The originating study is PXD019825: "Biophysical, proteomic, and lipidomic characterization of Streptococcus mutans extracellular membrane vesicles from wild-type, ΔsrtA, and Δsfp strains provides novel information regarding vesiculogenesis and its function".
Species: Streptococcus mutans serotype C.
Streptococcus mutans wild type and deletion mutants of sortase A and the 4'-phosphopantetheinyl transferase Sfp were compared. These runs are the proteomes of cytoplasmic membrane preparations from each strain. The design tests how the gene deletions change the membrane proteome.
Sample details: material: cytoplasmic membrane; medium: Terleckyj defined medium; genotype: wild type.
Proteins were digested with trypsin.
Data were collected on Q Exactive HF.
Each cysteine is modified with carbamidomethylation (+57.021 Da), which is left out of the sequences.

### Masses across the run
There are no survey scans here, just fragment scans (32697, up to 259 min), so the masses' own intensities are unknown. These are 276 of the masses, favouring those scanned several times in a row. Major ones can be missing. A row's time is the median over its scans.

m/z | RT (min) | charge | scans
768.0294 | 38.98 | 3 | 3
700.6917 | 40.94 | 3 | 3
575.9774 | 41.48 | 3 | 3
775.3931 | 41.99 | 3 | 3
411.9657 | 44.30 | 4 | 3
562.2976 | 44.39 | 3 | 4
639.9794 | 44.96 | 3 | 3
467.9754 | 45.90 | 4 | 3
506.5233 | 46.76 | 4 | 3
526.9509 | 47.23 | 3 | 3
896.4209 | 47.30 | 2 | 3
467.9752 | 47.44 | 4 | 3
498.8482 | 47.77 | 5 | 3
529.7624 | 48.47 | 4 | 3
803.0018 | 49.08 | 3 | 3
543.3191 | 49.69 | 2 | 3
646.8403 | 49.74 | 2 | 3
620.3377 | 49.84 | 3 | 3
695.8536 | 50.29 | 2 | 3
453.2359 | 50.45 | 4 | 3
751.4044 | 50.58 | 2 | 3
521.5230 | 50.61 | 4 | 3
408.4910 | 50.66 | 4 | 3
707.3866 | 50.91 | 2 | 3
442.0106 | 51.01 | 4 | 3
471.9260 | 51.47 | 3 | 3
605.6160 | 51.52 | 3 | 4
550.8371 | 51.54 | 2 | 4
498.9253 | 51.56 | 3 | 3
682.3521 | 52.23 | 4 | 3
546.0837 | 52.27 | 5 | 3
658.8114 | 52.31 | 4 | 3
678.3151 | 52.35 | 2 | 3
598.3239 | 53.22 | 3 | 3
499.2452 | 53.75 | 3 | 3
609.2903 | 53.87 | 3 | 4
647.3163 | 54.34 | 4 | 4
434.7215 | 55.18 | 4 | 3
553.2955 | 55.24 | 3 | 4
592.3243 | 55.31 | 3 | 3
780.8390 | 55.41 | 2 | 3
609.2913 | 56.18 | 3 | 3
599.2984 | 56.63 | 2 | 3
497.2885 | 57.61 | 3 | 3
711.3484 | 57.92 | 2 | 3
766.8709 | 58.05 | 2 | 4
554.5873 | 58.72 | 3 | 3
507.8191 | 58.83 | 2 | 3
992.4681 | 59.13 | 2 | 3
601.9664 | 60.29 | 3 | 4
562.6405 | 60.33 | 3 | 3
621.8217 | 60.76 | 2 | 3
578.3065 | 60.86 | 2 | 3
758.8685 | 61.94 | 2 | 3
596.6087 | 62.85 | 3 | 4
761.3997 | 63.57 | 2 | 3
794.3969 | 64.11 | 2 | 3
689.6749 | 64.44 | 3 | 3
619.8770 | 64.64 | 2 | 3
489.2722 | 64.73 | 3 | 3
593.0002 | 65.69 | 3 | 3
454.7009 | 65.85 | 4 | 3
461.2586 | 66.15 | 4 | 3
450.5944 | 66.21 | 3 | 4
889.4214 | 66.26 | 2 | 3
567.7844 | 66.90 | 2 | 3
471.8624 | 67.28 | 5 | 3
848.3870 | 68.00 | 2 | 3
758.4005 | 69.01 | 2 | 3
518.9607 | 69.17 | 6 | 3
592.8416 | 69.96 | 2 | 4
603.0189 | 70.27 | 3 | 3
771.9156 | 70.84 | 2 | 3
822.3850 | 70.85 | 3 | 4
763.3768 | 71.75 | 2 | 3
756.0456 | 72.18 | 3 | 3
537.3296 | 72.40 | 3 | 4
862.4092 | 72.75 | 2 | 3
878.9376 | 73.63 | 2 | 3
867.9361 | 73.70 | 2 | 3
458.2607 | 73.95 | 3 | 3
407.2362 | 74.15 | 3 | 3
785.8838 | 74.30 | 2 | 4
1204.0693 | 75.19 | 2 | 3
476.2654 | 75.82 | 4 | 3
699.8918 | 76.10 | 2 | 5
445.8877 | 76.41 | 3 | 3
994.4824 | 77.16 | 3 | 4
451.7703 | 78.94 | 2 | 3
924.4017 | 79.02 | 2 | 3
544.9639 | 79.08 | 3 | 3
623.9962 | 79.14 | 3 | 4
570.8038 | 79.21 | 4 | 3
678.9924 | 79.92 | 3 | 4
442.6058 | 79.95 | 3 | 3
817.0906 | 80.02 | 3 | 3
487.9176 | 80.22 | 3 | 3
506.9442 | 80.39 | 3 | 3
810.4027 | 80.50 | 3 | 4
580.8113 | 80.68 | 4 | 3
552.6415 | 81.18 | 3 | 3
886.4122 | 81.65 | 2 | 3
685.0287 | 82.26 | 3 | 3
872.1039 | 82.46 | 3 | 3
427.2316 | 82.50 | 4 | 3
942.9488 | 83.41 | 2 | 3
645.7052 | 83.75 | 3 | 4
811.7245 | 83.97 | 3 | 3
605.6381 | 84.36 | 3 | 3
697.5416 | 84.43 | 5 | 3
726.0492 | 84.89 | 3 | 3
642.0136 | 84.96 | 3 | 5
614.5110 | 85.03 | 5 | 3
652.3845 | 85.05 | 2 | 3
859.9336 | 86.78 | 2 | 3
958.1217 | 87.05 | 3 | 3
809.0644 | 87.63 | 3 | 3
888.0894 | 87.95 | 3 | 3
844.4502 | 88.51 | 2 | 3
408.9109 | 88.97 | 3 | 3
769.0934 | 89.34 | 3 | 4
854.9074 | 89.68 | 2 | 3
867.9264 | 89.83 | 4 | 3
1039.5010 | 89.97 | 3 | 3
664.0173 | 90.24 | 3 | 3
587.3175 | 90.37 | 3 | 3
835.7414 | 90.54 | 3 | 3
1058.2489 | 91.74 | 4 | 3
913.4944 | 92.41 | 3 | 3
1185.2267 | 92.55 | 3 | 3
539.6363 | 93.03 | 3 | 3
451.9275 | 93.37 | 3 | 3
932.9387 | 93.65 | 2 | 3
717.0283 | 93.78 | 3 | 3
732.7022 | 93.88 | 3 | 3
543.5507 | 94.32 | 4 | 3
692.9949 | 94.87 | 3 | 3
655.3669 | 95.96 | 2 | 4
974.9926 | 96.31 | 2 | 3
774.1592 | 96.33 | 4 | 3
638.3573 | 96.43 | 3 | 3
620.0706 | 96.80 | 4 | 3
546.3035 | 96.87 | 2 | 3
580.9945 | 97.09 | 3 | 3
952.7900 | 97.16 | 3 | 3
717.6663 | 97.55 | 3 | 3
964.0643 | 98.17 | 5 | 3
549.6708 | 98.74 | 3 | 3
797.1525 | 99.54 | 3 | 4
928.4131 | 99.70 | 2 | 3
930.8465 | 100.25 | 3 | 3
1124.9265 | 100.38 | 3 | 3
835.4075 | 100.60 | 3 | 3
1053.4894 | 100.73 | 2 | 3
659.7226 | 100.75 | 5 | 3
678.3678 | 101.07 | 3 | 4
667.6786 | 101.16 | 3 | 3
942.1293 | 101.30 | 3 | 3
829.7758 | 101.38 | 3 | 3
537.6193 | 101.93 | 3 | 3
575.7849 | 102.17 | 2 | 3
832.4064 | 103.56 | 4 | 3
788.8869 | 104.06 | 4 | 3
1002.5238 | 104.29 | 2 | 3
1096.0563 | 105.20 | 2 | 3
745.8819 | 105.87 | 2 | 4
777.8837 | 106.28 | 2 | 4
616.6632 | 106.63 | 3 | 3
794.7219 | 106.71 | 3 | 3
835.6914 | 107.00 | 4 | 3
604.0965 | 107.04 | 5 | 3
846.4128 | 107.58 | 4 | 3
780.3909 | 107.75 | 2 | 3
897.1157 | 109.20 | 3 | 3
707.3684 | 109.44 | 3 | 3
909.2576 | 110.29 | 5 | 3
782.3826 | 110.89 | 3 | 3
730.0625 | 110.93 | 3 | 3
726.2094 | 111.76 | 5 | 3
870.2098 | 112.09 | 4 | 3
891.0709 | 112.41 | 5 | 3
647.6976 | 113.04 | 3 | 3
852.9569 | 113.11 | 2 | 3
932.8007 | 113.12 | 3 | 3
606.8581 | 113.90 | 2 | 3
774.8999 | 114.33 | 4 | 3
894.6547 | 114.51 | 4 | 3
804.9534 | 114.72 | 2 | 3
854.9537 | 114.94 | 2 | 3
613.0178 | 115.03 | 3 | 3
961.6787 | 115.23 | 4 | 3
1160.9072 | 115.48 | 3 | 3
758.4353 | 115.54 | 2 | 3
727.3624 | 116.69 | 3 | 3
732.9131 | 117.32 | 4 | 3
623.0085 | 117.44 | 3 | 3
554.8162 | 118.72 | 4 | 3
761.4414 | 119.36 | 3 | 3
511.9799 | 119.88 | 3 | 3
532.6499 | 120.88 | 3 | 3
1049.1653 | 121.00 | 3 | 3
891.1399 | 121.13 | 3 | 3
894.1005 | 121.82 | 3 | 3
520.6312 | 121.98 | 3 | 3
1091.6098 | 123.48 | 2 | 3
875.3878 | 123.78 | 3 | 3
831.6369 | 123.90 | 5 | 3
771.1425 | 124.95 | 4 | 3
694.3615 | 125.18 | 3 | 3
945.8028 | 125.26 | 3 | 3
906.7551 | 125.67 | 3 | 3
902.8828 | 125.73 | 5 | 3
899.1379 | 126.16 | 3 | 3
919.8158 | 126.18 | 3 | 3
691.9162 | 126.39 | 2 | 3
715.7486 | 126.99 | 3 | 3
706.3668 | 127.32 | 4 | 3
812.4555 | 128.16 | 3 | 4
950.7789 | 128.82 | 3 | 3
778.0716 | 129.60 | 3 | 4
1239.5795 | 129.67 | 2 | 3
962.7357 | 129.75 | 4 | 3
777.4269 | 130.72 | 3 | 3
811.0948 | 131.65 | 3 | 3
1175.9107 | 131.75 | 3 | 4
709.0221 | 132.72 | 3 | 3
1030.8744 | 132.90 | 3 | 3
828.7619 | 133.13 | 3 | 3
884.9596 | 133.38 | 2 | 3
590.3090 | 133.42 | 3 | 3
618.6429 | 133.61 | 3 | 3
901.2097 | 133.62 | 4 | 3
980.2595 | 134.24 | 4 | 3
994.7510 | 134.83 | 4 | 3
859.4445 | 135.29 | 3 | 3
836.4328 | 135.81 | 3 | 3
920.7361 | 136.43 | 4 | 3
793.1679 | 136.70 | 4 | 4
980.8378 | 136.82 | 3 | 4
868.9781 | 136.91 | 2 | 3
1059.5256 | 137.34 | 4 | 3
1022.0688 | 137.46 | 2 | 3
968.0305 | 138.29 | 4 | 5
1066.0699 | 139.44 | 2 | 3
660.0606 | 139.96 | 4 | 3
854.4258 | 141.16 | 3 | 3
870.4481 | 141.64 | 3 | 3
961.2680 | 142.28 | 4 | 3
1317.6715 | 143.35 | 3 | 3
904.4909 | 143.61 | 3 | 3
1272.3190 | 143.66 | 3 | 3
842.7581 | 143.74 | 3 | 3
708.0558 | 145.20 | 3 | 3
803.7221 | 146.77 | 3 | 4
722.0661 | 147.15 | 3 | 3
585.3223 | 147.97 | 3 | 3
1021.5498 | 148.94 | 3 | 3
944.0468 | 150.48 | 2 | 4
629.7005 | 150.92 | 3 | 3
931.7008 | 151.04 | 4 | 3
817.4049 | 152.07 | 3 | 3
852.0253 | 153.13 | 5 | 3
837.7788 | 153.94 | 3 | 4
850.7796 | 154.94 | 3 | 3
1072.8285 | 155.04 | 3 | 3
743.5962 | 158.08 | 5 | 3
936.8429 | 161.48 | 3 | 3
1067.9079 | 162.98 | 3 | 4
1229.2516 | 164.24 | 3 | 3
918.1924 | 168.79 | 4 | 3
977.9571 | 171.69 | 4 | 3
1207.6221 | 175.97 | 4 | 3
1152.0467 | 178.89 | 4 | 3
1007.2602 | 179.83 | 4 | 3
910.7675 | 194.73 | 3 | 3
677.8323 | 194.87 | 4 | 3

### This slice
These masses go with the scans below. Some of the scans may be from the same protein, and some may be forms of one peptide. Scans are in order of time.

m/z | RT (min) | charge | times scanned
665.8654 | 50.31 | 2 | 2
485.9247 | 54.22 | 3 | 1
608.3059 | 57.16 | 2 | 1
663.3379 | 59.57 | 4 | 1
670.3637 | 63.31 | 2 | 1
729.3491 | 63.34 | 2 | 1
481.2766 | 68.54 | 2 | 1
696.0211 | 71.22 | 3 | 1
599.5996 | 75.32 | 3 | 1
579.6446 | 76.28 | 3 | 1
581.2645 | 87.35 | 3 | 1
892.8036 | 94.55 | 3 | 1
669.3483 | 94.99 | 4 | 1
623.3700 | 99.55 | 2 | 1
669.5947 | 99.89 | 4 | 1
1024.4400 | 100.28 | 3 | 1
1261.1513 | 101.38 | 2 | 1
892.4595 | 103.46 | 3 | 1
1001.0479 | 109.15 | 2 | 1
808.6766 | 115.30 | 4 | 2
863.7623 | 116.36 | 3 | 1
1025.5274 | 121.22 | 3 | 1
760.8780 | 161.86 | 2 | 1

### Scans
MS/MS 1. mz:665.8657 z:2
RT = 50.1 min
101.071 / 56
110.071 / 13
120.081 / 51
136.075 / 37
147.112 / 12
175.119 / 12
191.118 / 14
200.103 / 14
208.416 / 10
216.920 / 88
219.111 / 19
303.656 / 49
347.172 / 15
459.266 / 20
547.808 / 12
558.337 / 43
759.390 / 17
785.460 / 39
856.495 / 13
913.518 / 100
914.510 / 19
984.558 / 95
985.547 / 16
Top hit: FAQAGANIVLNGR, probability 99%
From: 3-oxoacyl-[acyl-carrier-protein] reductase (fabG, A0AAX1K2C8)
Peaks accounted for:
y_9	913.518
y_10	984.558
imm Q	101.071
imm F	120.081
y_5	558.337
y_7	785.460
y_4	459.266
b_2	219.111
b_10	985.547
b_3	347.172
a_2	191.118
internal-AQ	200.103
y_8	856.495
y_1	175.119

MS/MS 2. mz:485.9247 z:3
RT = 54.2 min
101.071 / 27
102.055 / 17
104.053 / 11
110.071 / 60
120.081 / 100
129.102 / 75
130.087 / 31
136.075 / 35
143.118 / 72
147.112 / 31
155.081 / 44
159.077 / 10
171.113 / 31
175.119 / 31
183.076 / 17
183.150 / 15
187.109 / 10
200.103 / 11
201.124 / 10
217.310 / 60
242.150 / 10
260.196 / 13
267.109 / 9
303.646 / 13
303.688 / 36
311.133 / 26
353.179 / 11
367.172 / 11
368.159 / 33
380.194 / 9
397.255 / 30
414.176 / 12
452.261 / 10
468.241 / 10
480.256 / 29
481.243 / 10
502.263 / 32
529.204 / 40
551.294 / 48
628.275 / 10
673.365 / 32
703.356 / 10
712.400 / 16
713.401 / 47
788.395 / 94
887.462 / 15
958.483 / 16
Top hit: QAQGLAVDFEHIK, probability 99%
From: CCA-adding enzyme (cca, Q8DUL8)
Peaks accounted for:
imm F	120.081
y_6	788.395
y_1-H2O	129.102
internal-GL-CO	143.118
imm H	110.071
b_6-H2O	551.294
internal-DFEH	529.204
b_4-NH3	368.159
y_5	673.365
y_1-NH3	130.087
y_1	147.112
internal-GL	171.113
y_3	397.255
a_1	101.071
b_3-NH3	311.133
b_2-NH3	183.076
imm E	102.055
y_7	887.462
y_2	260.196
internal-FEH	414.176
b_4-H2O	367.172
b_2	200.103
internal-GLA	242.150
b_5-NH3	481.243
internal-EHI	380.194
internal-EH	267.109

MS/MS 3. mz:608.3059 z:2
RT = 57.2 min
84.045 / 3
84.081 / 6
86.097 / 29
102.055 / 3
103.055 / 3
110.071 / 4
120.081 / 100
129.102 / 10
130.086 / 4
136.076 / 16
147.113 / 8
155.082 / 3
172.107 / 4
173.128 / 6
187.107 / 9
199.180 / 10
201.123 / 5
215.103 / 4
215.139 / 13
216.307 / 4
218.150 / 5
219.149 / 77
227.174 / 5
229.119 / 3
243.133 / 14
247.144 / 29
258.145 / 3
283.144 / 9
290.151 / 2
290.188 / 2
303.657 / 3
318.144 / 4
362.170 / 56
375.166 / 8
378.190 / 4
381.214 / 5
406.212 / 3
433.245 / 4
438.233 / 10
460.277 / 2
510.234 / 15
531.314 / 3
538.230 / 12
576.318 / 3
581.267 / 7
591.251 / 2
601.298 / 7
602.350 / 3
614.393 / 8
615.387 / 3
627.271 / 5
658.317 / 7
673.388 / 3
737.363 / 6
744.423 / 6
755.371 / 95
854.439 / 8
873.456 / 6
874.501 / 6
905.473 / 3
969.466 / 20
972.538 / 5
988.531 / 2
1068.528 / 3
Top hit: FVDVPGYGYAK, probability 99%
From: Probable GTP-binding protein EngB (engB, Q8DUH9)
Peaks accounted for:
imm F	120.081
y_7	755.371
a_2	219.149
b_3	362.170
b_2	247.144
y_9	969.466
imm Y	136.076
internal-PGYGY	538.230
y_1-H2O	129.102
y_4	438.233
internal-VD-CO	187.107
y_8	854.439
internal-PGYG	375.166
y_1	147.113
y_6	658.317
y_5	601.298
imm K-NH3	84.081
y_3	381.214
y_2-NH3	201.123
y_2	218.150
internal-VD	215.103
y_1-NH3	130.086
internal-PGY	318.144
y_7++	378.190
internal-PG	155.082
y_10	1068.528

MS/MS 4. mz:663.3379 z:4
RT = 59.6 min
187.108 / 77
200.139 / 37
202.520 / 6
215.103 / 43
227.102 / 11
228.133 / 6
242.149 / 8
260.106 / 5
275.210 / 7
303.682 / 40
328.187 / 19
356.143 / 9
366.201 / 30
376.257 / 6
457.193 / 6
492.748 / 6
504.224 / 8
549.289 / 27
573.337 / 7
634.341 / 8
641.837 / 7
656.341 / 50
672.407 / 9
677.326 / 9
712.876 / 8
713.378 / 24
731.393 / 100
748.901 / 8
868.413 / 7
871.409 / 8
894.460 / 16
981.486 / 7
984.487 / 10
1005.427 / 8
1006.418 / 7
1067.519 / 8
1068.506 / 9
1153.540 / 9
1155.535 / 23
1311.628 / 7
Top hit: DVLLGHPIHDVDIASSSYPEETKK, probability 99%
From: CCA-adding enzyme (cca, Q8DUL8)
Peaks accounted for:
y_6	731.393
a_2	187.108
b_12++	656.341
b_2	215.103
y_6++	366.201
b_10++	549.289
y_6-H2O	713.378
y_10	1155.535
b_3	328.187
y_7	894.460
internal-PE	227.102
internal-PIHDVD	677.326
y_9	1068.506
internal-PEE	356.143
b_13++	712.876
y_5	634.341
y_2	275.210
y_8	981.486
internal-PEET	457.193
y_3	376.257

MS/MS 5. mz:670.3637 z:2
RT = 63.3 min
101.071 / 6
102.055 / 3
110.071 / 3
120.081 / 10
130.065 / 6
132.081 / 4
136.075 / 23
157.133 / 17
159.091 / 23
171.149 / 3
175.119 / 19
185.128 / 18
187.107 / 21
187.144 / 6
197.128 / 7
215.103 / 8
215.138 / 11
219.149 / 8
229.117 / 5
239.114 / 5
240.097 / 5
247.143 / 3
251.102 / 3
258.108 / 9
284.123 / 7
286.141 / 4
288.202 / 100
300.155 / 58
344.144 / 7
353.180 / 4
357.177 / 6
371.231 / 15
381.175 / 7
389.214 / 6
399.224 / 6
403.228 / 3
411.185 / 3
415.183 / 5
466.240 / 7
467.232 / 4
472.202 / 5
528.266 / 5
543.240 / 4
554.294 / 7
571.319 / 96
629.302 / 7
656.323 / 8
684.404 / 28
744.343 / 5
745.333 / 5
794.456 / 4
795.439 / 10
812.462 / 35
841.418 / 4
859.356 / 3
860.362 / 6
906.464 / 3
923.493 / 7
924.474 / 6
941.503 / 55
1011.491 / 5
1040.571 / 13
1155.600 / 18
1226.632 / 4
Top hit: LADVEQIPADIR, probability 99%
From: Superoxide dismutase [Mn/Fe] (sodA, P09738)
Peaks accounted for:
y_2	288.202
y_5	571.319
b_3	300.155
y_8	941.503
y_7	812.462
y_6	684.404
internal-DV-CO	187.107
y_1	175.119
y_10	1155.600
b_2	185.128
a_2	157.133
a_4	371.231
y_9	1040.571
y_7-NH3	795.439
internal-EQ	258.108
b_6	656.323
internal-DV	215.103
y_8-H2O	923.493
y_5-NH3	554.294
internal-PAD	284.123
internal-DVE	344.144
internal-VEQ	357.177
imm Q	101.071
y_8-NH3	924.474
b_4	399.224
internal-VE	229.117
internal-ADVE	415.183
b_5	528.266
internal-DVEQ	472.202
internal-EQ-H2O	240.097
y_11	1226.632
internal-ADV	286.141
y_7-H2O	794.456
y_3	403.228
imm E	102.055

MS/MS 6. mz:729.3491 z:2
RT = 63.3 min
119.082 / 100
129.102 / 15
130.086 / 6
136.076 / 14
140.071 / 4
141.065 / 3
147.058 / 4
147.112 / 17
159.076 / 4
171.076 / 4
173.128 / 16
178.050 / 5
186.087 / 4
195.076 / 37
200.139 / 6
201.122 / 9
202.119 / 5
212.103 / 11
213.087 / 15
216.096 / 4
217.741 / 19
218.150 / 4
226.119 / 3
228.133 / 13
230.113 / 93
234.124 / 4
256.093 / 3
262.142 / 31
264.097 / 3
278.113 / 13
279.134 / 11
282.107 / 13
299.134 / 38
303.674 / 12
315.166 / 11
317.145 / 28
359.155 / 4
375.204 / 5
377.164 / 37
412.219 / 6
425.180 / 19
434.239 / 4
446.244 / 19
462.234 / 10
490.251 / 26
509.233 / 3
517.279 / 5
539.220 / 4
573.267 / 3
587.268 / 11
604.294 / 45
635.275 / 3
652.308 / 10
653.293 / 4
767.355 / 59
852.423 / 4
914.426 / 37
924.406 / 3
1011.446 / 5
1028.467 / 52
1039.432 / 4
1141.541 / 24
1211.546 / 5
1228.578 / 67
Top hit: TQSLNFYNIDDK, probability 99%
From: Probable GTP-binding protein EngB (engB, Q8DUH9)
Peaks accounted for:
b_2	230.113
y_10	1228.578
y_6	767.355
y_8	1028.467
y_5	604.294
b_3-H2O	299.134
y_3	377.164
y_7	914.426
y_2	262.142
b_3	317.145
y_4	490.251
y_9	1141.541
internal-NFY	425.180
y_1	147.112
internal-SL-CO	173.128
y_1-H2O	129.102
b_2-NH3	213.087
imm Y	136.076
internal-YN	278.113
internal-LN	228.133
internal-SLN	315.166
y_5-NH3	587.268
b_2-H2O	212.103
internal-SLNF	462.234
internal-SL	201.122
internal-LN-CO	200.139
b_4-H2O	412.219
y_1-NH3	130.086
a_2	202.119
y_8-NH3	1011.446
internal-LNF	375.204
y_10-NH3	1211.546
y_3-H2O	359.155
internal-QS	216.096
internal-NFYN	539.220

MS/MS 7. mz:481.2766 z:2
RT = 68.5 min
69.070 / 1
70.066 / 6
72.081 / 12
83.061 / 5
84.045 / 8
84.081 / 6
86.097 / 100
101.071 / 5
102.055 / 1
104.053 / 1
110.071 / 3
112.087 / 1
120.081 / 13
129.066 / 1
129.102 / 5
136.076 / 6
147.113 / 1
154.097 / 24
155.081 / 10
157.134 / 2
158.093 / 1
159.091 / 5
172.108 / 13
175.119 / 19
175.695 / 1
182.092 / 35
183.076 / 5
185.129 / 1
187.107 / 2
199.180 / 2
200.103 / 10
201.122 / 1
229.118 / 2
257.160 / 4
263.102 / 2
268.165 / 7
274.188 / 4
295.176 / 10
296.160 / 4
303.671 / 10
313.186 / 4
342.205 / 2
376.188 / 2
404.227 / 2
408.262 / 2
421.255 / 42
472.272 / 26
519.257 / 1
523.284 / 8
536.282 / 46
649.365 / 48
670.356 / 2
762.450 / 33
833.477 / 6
Top hit: QAILDFVR, probability 99%
From: CCA-adding enzyme (cca, Q8DUL8)
Peaks accounted for:
imm L/I	86.097
y_5	649.365
y_4	536.282
y_3	421.255
b_2-H2O	182.092
y_6	762.450
p-H2O++	472.272
y_1	175.119
imm F	120.081
a_2	172.108
imm V	72.081
b_2	200.103
b_3-H2O	295.176
b_5-H2O	523.284
imm Q-NH3	84.045
a_1	101.071
b_2-NH3	183.076
y_2-NH3	257.160
b_3	313.186
b_3-NH3	296.160
y_2	274.188
internal-LD	229.118
internal-AI-CO	157.134
internal-DF	263.102
internal-LDF	376.188
b_4-H2O	408.262
y_3-NH3	404.227
internal-ILD	342.205
b_6-H2O	670.356
y_4-NH3	519.257
internal-AI	185.129
y_1-NH3	158.093
imm R-NH3	112.087
internal-LD-CO	201.122

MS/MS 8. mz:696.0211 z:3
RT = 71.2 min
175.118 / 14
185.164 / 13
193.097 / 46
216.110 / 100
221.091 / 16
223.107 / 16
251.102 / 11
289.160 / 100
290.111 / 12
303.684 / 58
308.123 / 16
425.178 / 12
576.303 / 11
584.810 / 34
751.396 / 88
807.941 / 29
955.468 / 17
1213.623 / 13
Top hit: GYSYILGYPVAGGNIRDNR with an M+1 precursor, probability 90%
From: 2-dehydropantoate 2-reductase (IGS65_006385, A0AAX1K1A5)
Peaks accounted for:
y_2	289.160
y_14++	751.396
a_2	193.097
y_11++	584.810
y_15++	807.941
y_9-NH3	955.468
b_2	221.091
internal-YS-CO	223.107
b_3	308.123
y_1	175.118
b_3-H2O	290.111
internal-YS	251.102
y_11-NH3++	576.303

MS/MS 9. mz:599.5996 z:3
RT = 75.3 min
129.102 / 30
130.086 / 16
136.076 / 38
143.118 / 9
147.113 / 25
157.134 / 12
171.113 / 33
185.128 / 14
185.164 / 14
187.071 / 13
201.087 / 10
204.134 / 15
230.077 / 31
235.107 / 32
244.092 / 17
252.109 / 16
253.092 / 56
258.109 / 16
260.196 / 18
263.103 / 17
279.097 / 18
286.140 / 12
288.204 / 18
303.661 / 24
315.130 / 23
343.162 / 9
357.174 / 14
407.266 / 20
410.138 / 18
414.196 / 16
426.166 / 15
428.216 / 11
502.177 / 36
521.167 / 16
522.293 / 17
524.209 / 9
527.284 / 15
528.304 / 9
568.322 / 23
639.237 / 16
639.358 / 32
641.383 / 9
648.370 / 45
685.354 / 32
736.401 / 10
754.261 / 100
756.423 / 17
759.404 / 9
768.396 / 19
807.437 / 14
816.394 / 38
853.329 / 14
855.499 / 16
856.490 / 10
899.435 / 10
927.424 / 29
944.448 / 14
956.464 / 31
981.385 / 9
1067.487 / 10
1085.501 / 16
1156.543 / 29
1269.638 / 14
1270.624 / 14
Top hit: HDPSSDDVQMYDFLK, probability 99%
From: Probable GTP-binding protein EngB (engB, Q8DUH9)
Peaks accounted for:
b_7	754.261
b_2	253.092
imm Y	136.076
y_6	816.394
internal-PSSDD	502.177
y_5	685.354
y_1-H2O	129.102
y_7-NH3	927.424
y_1	147.113
y_3	407.266
y_2	260.196
internal-MYD	410.138
y_4	522.293
y_1-NH3	130.086
b_6	639.237
internal-YDF	426.166
y_3++	204.134
y_7	944.448
b_8	853.329
b_9	981.385
b_5	524.209
internal-DVQ	343.162
Apparently also in the isolation window: LGADAVIAEGMEAGGHIGK, 3+, precursor 599.30. Ions: b_2 171.113, b_4 357.174, b_5 428.216, b_6 527.284, y_6 568.322, y_7 639.358, y_8 768.396, y_9 899.435, y_10 956.464, y_11 1085.501, y_12 1156.543

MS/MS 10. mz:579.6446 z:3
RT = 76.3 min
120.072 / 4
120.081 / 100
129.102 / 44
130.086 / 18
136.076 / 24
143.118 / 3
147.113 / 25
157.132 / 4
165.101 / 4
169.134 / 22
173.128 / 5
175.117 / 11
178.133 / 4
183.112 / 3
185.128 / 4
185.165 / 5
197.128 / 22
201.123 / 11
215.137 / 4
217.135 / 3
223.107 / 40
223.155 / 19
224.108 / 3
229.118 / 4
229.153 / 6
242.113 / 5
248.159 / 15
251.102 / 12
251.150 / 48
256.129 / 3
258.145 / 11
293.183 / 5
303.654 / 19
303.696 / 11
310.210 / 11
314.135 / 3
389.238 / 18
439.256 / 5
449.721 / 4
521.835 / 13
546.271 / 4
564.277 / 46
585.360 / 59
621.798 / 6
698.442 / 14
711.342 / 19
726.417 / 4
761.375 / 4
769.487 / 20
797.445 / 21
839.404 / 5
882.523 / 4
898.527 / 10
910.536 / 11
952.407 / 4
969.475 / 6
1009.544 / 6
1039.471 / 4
Top hit: HLPSEFQEALPVLEK, probability 99%
From: CCA-adding enzyme (cca, Q8DUL8)
Peaks accounted for:
imm F	120.081
y_5	585.360
b_2	251.150
b_5	564.277
y_1-H2O	129.102
y_1	147.113
internal-PV	197.128
internal-PV-CO	169.134
y_7	769.487
b_6	711.342
a_2	223.155
y_3	389.238
y_1-NH3	130.086
y_6	698.442
internal-LPV	310.210
y_2-H2O	258.145
y_8	898.527
b_7	839.404
internal-PVLE	439.256
y_5++	293.183
b_5-H2O	546.271
internal-AL	185.128
internal-AL-CO	157.132
internal-PSE	314.135

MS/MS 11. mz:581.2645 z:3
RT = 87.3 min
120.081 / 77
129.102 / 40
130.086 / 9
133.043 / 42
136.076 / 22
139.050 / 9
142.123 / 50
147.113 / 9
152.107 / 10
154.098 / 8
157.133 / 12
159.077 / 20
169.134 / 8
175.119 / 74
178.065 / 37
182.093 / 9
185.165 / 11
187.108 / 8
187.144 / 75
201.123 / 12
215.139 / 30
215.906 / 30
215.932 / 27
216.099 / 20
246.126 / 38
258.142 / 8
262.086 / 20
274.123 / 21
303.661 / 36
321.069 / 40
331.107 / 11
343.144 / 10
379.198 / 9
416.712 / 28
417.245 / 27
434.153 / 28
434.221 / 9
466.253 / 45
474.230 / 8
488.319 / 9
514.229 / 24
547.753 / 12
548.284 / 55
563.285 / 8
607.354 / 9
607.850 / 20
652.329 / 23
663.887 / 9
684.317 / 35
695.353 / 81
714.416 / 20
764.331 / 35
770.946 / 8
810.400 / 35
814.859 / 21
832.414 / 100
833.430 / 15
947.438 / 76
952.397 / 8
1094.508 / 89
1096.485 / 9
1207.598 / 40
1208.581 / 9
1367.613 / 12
Top hit: LTCCLFDHFMLER, probability 99%
From: 2-dehydropantoate 2-reductase (IGS65_006385, A0AAX1K1A5)
Peaks accounted for:
y_6	832.414
y_8	1094.508
y_5	695.353
imm F	120.081
y_7	947.438
a_2	187.144
y_1	175.119
y_4	548.284
imm C(cam)	133.043
internal-CC	321.069
y_9	1207.598
internal-CL-CO	246.126
y_11++	764.331
y_10++	684.317
b_2	215.139
internal-CCL	434.153
y_6++	416.712
y_3	417.245
internal-CL	274.123
y_12++	814.859
internal-TC	262.086
y_10	1367.613
y_8++	547.753
y_7++	474.230

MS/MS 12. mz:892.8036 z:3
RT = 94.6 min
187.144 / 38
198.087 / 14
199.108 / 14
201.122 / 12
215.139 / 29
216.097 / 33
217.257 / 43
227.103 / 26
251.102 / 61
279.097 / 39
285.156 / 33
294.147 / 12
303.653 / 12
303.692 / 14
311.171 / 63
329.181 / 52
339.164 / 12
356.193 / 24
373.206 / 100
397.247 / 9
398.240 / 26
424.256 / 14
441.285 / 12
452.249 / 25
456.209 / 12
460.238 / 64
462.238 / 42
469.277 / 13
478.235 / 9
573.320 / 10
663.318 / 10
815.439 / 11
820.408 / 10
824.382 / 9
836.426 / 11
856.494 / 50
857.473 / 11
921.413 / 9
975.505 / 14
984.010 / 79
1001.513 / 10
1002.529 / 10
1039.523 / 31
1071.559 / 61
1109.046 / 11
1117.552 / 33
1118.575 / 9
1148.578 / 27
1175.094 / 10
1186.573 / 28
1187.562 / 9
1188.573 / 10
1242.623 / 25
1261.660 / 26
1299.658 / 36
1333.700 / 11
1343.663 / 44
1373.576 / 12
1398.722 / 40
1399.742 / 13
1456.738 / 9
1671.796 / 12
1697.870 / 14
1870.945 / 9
Top hit: QSLINNGGGHLN(deam)HALFWELLSPEK with an M+1 precursor, probability 45%; QSLINN(deam)GGGHLNHALFWELLSPEK with an M+1 precursor, probability 25%; QSLINNGGGHLNHALFWELLSPEK with an M+2 precursor, probability 15%; QSLIN(deam)NGGGHLNHALFWELLSPEK with an M+1 precursor, probability 5%
From: Superoxide dismutase [Mn/Fe] (sodA, P09738)
Fragments explained for the leading candidate:
y_3	373.206
y_4	460.238
b_3-H2O	311.171
b_3	329.181
b_13	1343.663
y_20++	1117.552
b_2	216.097
y_9	1148.578
y_10	1261.660
b_2-H2O	198.087
y_14	1697.870
b_4-H2O	424.256
y_7	815.439
y_20-NH3++	1109.046
y_5	573.320
b_12-H2O	1188.573
y_8	1001.513
b_13-H2O++	663.318
b_9-NH3	824.382

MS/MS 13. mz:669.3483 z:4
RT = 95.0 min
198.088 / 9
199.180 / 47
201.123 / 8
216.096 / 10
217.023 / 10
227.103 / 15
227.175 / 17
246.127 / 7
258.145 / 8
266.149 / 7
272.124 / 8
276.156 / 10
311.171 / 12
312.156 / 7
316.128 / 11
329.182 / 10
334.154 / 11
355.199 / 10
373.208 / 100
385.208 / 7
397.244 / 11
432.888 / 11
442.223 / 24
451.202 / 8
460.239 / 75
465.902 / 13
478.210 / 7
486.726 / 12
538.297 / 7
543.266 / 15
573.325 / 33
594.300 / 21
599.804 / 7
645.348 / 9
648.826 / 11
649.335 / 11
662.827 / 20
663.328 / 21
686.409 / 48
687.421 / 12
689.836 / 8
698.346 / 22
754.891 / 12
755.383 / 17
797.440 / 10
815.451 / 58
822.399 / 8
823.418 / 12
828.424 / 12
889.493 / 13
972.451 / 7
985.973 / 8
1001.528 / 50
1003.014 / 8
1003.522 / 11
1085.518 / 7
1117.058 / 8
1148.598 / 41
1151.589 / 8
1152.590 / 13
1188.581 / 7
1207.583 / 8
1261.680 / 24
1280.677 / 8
Top hit: QSLINNGGGHLNHALFWELLSPEK, probability 99%
From: Superoxide dismutase [Mn/Fe] (sodA, P09738)
Peaks accounted for:
y_3	373.208
y_4	460.239
y_7	815.451
y_8	1001.528
y_6	686.409
internal-LI-CO	199.180
y_9	1148.598
y_5	573.325
y_10	1261.680
b_14-H2O++	698.346
b_12-H2O++	594.300
b_13-H2O++ isotope	663.328
b_13-H2O++	662.827
internal-LI	227.175
b_15-NH3++	755.383
internal-PE	227.103
b_15-H2O++	754.891
b_16-H2O++	828.424
b_3-H2O	311.171
y_18++ isotope	1003.522
internal-WE	316.128
internal-FW	334.154
b_3	329.182
b_2	216.096
y_3-H2O	355.199
y_2	276.156
y_7-H2O	797.440
b_2-H2O	198.088
y_18++	1003.014
b_21++	1151.589
y_20++	1117.058
y_2-H2O	258.145
internal-SL	201.123
b_3-NH3	312.156
b_5-H2O	538.297
b_12-NH3	1188.581

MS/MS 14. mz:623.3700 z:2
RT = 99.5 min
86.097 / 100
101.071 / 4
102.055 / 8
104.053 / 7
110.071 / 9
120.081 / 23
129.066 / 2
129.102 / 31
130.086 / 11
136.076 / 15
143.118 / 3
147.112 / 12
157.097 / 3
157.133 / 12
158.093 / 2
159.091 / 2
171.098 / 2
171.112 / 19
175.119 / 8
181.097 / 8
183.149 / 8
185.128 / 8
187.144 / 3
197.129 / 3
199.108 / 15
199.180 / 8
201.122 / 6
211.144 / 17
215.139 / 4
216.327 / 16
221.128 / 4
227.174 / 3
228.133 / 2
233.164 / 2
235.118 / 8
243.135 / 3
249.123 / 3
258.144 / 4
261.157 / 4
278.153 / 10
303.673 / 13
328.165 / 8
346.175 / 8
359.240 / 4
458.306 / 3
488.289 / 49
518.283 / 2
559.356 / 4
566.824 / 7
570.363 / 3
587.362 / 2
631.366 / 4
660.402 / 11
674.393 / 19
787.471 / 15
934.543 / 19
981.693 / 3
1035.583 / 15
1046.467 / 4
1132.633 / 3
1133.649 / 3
Top hit: IPTFLSVPLMK, probability 99%
From: 2-dehydropantoate 2-reductase (IGS65_006385, A0AAX1K1A5)
Peaks accounted for:
imm L/I	86.097
y_4	488.289
y_1-H2O	129.102
imm F	120.081
y_8	934.543
y_6	674.393
internal-PT-CO	171.112
b_2	211.144
internal-PT	199.108
y_9	1035.583
y_7	787.471
y_1	147.112
y_1-NH3	130.086
y_2	278.153
internal-PTF	346.175
a_2	183.149
internal-PTF-H2O	328.165
internal-PT-H2O	181.097
imm M	104.053
y_10++	566.824
internal-LS	201.122
internal-FL	261.157
internal-TF-CO	221.128
internal-VP	197.129
internal-TF	249.123
y_10	1132.633
internal-FL-CO	233.164
y_5	587.362

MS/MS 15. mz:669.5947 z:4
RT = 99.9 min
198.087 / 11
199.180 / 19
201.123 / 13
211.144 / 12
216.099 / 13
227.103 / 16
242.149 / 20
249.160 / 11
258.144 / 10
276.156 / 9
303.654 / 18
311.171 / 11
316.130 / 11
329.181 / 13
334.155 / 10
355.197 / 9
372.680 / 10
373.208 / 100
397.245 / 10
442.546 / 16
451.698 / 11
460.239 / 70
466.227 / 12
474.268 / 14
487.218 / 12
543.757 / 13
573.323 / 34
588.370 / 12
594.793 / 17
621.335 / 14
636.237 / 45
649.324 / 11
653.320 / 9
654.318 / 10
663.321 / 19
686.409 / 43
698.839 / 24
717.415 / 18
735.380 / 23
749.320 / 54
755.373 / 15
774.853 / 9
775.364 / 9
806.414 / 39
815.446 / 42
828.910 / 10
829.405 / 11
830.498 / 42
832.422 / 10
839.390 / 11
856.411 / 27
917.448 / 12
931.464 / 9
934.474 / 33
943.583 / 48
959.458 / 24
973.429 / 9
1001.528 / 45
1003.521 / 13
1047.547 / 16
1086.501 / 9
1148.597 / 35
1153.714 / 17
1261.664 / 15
Against scan 13, the neutral mass is about 0.99 Da heavier. The peaks in common include scan 13's y_3, y_4, y_5, y_6, y_7, y_8, y_9 and y_10.
Top hit: QSLINN(deam)GGGHLNHALFWELLSPEK, probability 65%; QSLINNGGGHLN(deam)HALFWELLSPEK, probability 20%; QSLIN(deam)NGGGHLNHALFWELLSPEK, probability 10%
From: Superoxide dismutase [Mn/Fe] (sodA, P09738)
Fragments explained for the leading candidate:
y_3	373.208
y_4	460.239
y_8	1001.528
y_6	686.409
y_7	815.446
y_9	1148.597
y_5	573.323
b_14-H2O++	698.839
b_13-H2O++	663.321
b_12-H2O++	594.793
internal-PE	227.103
b_15-H2O++	755.373
y_10	1261.664
b_3	329.181
internal-SL	201.123
b_2	216.099
b_16-NH3++	829.405
internal-WE	316.130
b_3-H2O	311.171
b_2-H2O	198.087
b_16-H2O++	828.910
internal-FW	334.155
y_2-H2O	258.144
y_2	276.156
b_6-H2O	653.320
y_3-H2O	355.197

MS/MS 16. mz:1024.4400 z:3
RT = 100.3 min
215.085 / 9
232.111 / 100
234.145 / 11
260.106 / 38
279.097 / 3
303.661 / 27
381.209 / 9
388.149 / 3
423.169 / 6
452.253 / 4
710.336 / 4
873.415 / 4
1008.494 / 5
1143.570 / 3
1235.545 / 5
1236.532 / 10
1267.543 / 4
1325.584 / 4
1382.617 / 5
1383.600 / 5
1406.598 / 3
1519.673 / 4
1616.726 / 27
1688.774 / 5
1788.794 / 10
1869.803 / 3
Top hit: CVYDSGQDMNITAPHFYQAYEEAFSK, probability 99%
From: 2-dehydropantoate 2-reductase (IGS65_006385, A0AAX1K1A5)
Peaks accounted for:
a_2	232.111
b_2	260.106
y_13	1616.726
y_2	234.145
y_15	1788.794
y_3	381.209
b_3	423.169
y_10	1235.545
y_11	1382.617
y_17++	1008.494
y_7	873.415
y_6	710.336
y_4	452.253
y_12	1519.673
y_22++	1267.543
y_24++	1406.598
internal-YD	279.097

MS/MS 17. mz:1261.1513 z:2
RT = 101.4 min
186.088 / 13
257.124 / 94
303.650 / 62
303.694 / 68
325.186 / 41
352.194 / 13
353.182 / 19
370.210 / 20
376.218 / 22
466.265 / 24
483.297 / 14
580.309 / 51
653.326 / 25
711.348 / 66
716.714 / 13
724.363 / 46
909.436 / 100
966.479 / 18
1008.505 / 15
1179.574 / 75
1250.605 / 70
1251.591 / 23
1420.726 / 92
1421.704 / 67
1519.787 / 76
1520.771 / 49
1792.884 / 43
Top hit: QGAIINMSSVVGLAGNVGQANYAASK with an M+1 precursor, probability 98%
From: 3-oxoacyl-[acyl-carrier-protein] reductase (fabG, A0AAX1K2C8)
Peaks accounted for:
y_9	909.436
b_3	257.124
y_15	1420.726
y_16	1519.787
y_12	1179.574
y_13	1250.605
b_7-NH3	711.348
b_6-NH3	580.309
y_7	724.363
y_19	1792.884
y_6	653.326
b_5-NH3	466.265
y_4	376.218
b_4	370.210
b_4-NH3	353.182
y_10	1008.505
b_5	483.297
b_4-H2O	352.194
b_2	186.088

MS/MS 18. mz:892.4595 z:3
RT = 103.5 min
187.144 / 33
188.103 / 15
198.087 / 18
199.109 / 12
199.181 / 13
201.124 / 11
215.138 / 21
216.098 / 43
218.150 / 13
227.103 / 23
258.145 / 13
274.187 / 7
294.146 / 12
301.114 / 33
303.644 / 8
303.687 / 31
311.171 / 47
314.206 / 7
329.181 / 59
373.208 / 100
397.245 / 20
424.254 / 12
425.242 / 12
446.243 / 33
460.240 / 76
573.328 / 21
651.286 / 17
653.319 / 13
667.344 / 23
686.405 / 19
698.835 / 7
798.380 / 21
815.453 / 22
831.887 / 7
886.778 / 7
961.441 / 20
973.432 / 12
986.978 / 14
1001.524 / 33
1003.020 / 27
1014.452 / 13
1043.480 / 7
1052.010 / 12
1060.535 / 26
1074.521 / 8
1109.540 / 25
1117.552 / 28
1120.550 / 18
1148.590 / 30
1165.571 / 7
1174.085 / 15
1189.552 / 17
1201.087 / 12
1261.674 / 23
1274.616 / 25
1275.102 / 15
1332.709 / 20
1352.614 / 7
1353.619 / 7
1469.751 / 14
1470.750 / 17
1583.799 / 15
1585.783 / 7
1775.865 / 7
Relative to scan 13, this peptide measures about 0.99 Da heavier. Recurring here: scan 13's y_4, y_5, y_6, y_7, y_8, y_9, y_10 and y_18++. Shifted by that mass, divided by the ion's charge: that scan's y_20++ to 1117.552.
Top hit: QSLINN(deam)GGGHLNHALFWELLSPEK, probability 95%
From: Superoxide dismutase [Mn/Fe] (sodA, P09738)
Peaks accounted for:
y_3	373.208
y_4	460.240
b_3	329.181
b_3-H2O	311.171
b_2	216.098
y_8	1001.524
y_9	1148.590
y_20++	1117.552
y_18++	1003.020
y_19++	1060.535
internal-PE	227.103
y_10	1261.674
y_7	815.453
y_5	573.328
y_11	1332.709
b_10-H2O	961.441
y_6	686.405
b_2-H2O	198.087
b_12-NH3	1189.552
y_12 isotope	1470.750
a_2	188.103
y_13	1583.799
y_21++	1174.085
y_12	1469.751
b_18-NH3++	986.978
b_6-H2O	653.319
y_2-H2O	258.145
b_4-NH3	425.242
internal-PE-CO	199.109
b_19++	1052.010
b_4-H2O	424.254
internal-SL	201.124
b_11-H2O	1074.521
y_21-NH3++	1165.571
p-NH3+++	886.778
internal-SLI	314.206
b_14-H2O++	698.835

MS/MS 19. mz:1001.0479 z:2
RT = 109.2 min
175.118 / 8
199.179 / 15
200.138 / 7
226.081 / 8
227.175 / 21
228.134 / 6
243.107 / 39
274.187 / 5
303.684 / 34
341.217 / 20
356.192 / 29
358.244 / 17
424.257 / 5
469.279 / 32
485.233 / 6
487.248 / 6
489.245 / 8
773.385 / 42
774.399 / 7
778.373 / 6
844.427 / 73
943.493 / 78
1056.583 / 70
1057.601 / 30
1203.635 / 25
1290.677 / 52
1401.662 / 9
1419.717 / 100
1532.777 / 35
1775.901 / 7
Top hit: ILNQIESFIVAGNLANER, probability 90%
From: CCA-adding enzyme (cca, Q8DUL8)
Peaks accounted for:
y_13	1419.717
y_9	943.493
y_8	844.427
y_10	1056.583
y_12	1290.677
y_7	773.385
internal-NQ	243.107
b_4	469.279
internal-LNQ	356.192
y_11	1203.635
b_2	227.175
b_3	341.217
a_2	199.179
y_4	489.245
y_1	175.118
internal-LN-CO	200.138
internal-NQIE	485.233
internal-LN	228.134

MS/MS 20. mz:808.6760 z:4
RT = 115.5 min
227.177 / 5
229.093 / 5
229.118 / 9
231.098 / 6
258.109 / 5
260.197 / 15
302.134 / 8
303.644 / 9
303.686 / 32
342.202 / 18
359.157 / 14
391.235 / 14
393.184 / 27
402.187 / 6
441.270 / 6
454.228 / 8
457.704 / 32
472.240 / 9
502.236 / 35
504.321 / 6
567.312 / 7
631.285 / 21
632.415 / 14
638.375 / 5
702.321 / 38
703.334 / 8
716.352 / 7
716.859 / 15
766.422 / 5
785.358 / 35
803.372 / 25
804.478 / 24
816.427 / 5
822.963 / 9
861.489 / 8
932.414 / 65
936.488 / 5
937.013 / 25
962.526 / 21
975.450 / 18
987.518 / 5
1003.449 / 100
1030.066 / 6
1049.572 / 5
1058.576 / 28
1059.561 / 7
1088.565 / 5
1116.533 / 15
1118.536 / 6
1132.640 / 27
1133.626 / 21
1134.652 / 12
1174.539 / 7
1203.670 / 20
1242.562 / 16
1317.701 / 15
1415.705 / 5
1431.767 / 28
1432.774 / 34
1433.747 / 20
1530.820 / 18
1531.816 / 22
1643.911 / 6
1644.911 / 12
Top hit: RMVDEATEALGSVDILVN(deam)NAGITNDKLMLK, probability 35%; RMVDEATEALGSVDILVNNAGITNDKLMLK with an M+1 precursor, probability 25%; RMVDEATEALGSVDILVNN(deam)AGITNDKLMLK, probability 15%; anything else, probability 25%
From: 3-oxoacyl-[acyl-carrier-protein] reductase (fabG, A0AAX1K2C8), if the peptide is right
Fragments explained for the leading candidate:
b_9	1003.449
b_8	932.414
b_6	702.321
b_7-H2O	785.358
b_4	502.236
y_13	1432.774
b_8-H2O++	457.704
y_20++	1058.576
b_7-H2O++	393.184
y_10	1132.640
y_17++	937.013
b_7	803.372
y_14	1531.816
y_8	962.526
b_5	631.285
y_11	1203.670
internal-DIL	342.202
a_9	975.450
b_12-H2O	1242.562
y_12	1317.701
y_2	260.197
b_10	1116.533
y_3	391.235
internal-GSVD	359.157
y_5	632.415
y_15	1644.911
y_15++	822.963
internal-DI	229.118
y_7	861.489
internal-EAT	302.134
internal-TE	231.098
y_4	504.321
b_7++	402.187
y_19++	1030.066
internal-VDIL	441.270
y_20-H2O++	1049.572
y_13-NH3	1415.705
internal-IL	227.177
y_14++	766.422

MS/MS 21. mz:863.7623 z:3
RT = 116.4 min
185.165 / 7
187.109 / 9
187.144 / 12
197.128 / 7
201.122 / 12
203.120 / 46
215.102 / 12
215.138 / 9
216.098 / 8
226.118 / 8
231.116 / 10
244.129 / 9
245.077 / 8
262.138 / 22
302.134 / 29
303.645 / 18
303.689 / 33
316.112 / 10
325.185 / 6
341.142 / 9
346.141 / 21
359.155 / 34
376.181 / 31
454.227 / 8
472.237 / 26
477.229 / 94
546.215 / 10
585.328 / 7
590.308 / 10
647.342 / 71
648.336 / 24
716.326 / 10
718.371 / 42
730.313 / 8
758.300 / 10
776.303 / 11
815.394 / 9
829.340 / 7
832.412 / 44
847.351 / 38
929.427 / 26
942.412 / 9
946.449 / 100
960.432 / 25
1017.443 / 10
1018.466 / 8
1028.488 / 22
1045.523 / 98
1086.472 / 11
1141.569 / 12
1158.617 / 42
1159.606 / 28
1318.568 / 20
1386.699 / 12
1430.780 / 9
Top hit: MVDEATEALGSVDILVNNAGITNDK, probability 99%
From: 3-oxoacyl-[acyl-carrier-protein] reductase (fabG, A0AAX1K2C8)
Peaks accounted for:
y_9	946.449
y_10	1045.523
y_4	477.229
y_6	647.342
a_2	203.120
y_8	832.412
y_11	1158.617
y_7	718.371
b_8	847.351
y_3-NH3	359.155
y_3	376.181
internal-EAT	302.134
y_9-NH3	929.427
b_9	960.432
y_2	262.138
y_10-NH3	1028.488
b_3	346.141
b_13	1318.568
y_13	1386.699
y_11-NH3	1141.569
internal-IT-CO	187.144
internal-VD	215.102
b_7	776.303
b_11-H2O	1086.472
internal-DEA	316.112
y_5	590.308
b_10	1017.443
b_2	231.116
b_5	546.215
b_7-H2O	758.300
b_9-H2O	942.412
y_8-NH3	815.394
internal-SV	187.109
y_2-H2O	244.129
internal-IT	215.138
internal-DE	245.077
internal-TN	216.098
b_8-H2O	829.340
internal-IT-H2O	197.128

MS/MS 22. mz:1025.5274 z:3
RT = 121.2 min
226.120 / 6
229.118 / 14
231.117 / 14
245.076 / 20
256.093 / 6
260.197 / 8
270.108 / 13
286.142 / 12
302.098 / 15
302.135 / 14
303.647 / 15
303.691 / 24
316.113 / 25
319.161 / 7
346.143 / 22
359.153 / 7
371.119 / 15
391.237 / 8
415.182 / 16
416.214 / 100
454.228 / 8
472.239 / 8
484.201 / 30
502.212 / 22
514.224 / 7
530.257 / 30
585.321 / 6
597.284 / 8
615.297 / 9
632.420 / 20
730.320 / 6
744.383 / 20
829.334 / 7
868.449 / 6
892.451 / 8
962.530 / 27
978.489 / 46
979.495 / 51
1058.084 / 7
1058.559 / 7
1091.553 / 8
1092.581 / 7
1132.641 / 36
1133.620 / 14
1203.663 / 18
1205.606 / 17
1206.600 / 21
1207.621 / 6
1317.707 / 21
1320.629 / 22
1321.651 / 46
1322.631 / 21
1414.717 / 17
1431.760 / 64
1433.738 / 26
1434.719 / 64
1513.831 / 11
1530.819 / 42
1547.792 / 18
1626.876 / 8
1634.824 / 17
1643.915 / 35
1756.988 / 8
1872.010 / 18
Compared with scan 21, this peptide measures about 485.30 Da heavier. Recurring here: scan 21's b_2 and b_3. Moved by the same mass: that scan's y_4 to 962.530 (y_8 here), y_6 to 1132.641 (y_10 here), y_7 to 1203.663 (y_11 here), y_8 to 1317.707 (y_12 here), y_9 to 1431.760 (y_13 here).
Top hit: MVDEATEALGSVDILVNNAGITNDKLMLK, probability 99%
From: 3-oxoacyl-[acyl-carrier-protein] reductase (fabG, A0AAX1K2C8)
Peaks accounted for:
y_13	1431.760
y_14	1530.819
y_10	1132.641
y_15	1643.915
y_8	962.530
internal-DEA	316.113
b_3	346.143
y_12	1317.707
y_5	632.420
y_17	1872.010
y_11	1203.663
y_13-NH3	1414.717
internal-VDEA	415.182
b_2	231.117
internal-EAT	302.135
y_14-NH3	1513.831
y_16	1756.988
y_15-NH3	1626.876
y_3	391.237
y_2	260.197
b_8-H2O	829.334
internal-GSVD	359.153
y_20++	1058.084

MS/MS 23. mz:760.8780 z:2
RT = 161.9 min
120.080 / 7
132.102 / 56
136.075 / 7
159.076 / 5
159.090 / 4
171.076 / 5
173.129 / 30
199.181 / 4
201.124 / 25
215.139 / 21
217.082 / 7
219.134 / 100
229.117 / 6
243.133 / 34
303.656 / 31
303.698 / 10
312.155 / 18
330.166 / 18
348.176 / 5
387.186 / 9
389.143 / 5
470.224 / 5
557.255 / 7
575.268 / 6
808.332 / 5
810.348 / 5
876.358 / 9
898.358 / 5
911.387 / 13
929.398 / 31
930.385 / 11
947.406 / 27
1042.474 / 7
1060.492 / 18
Top hit: TGLDTSWDAILESL, probability 99%
From: Probable GTP-binding protein EngB (engB, Q8DUH9)
Peaks accounted for:
y_2	219.134
y_1	132.102
internal-LE	243.133
b_9-H2O	929.398
b_9	947.406
y_2-H2O	201.124
internal-LE-CO	215.139
b_10	1060.492
y_3-H2O	330.166
b_4	387.186
b_6-H2O	557.255
b_10-H2O	1042.474
internal-DT	217.082
internal-LD	229.117
b_6	575.268
b_5-H2O	470.224
b_2	159.076
y_3	348.176
internal-SWD	389.143
imm W	159.090

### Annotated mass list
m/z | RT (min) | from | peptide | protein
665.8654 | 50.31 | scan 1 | FAQAGANIVLNGR | fabG
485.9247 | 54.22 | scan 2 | QAQGLAVDFEHIK | cca
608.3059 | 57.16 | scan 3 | FVDVPGYGYAK | engB
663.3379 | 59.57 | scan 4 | DVLLGHPIHDVDIASSSYPEETKK | cca
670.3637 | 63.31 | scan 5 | LADVEQIPADIR | sodA
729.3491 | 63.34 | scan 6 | TQSLNFYNIDDK | engB
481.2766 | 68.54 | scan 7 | QAILDFVR | cca
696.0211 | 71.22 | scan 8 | GYSYILGYPVAGGNIRDNR with an M+1 precursor | 2-dehydropantoate 2-reductase (A0AAX1K1A5)
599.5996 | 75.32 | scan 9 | HDPSSDDVQMYDFLK | engB
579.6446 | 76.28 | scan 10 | HLPSEFQEALPVLEK | cca
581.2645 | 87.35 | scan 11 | LTCCLFDHFMLER | 2-dehydropantoate 2-reductase (A0AAX1K1A5)
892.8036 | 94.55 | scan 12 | QSLINNGGGHLN(deam)HALFWELLSPEK with an M+1 precursor (uncertain) | sodA
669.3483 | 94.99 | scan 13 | QSLINNGGGHLNHALFWELLSPEK | sodA
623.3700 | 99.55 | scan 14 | IPTFLSVPLMK | 2-dehydropantoate 2-reductase (A0AAX1K1A5)
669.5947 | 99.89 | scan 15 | QSLINN(deam)GGGHLNHALFWELLSPEK (site uncertain) | sodA
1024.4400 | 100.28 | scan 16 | CVYDSGQDMNITAPHFYQAYEEAFSK | 2-dehydropantoate 2-reductase (A0AAX1K1A5)
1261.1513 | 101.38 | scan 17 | QGAIINMSSVVGLAGNVGQANYAASK with an M+1 precursor | fabG
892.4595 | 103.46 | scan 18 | QSLINN(deam)GGGHLNHALFWELLSPEK | sodA
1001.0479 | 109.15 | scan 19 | ILNQIESFIVAGNLANER | cca
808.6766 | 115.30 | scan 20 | RMVDEATEALGSVDILVN(deam)NAGITNDKLMLK (only a guess) | fabG, if the peptide is right
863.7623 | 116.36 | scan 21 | MVDEATEALGSVDILVNNAGITNDK | fabG
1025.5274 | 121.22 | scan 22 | MVDEATEALGSVDILVNNAGITNDKLMLK | fabG
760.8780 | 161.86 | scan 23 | TGLDTSWDAILESL | engB

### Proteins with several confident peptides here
- Scans 1, 17, 21 and 22: 4 peptides of 3-oxoacyl-[acyl-carrier-protein] reductase (fabG, A0AAX1K2C8). These scans cover residues 25-37, 71-99 and 132-157 of its 244 residues. Scan 20 may belong here too.
- Scans 2, 4, 7, 10 and 19: 5 peptides of CCA-adding enzyme (cca, Q8DUL8). These scans cover residues 5-19, 36-59, 324-336 and 372-397 of its 401 residues.
- Scans 3, 6, 9 and 23: 4 peptides of Probable GTP-binding protein EngB (engB, Q8DUH9). These scans cover residues 63-74, 77-87, 121-135 and 184-197 of its 197 residues.
- Scans 5, 12, 13, 15 and 18: 2 peptides of Superoxide dismutase [Mn/Fe] (sodA, P09738). These scans cover residues 57-92 of its 203 residues.
- Scans 8, 11, 14 and 16: 4 peptides of 2-dehydropantoate 2-reductase (IGS65_006385, A0AAX1K1A5). These scans cover residues 119-150, 253-263 and 291-316 of its 318 residues.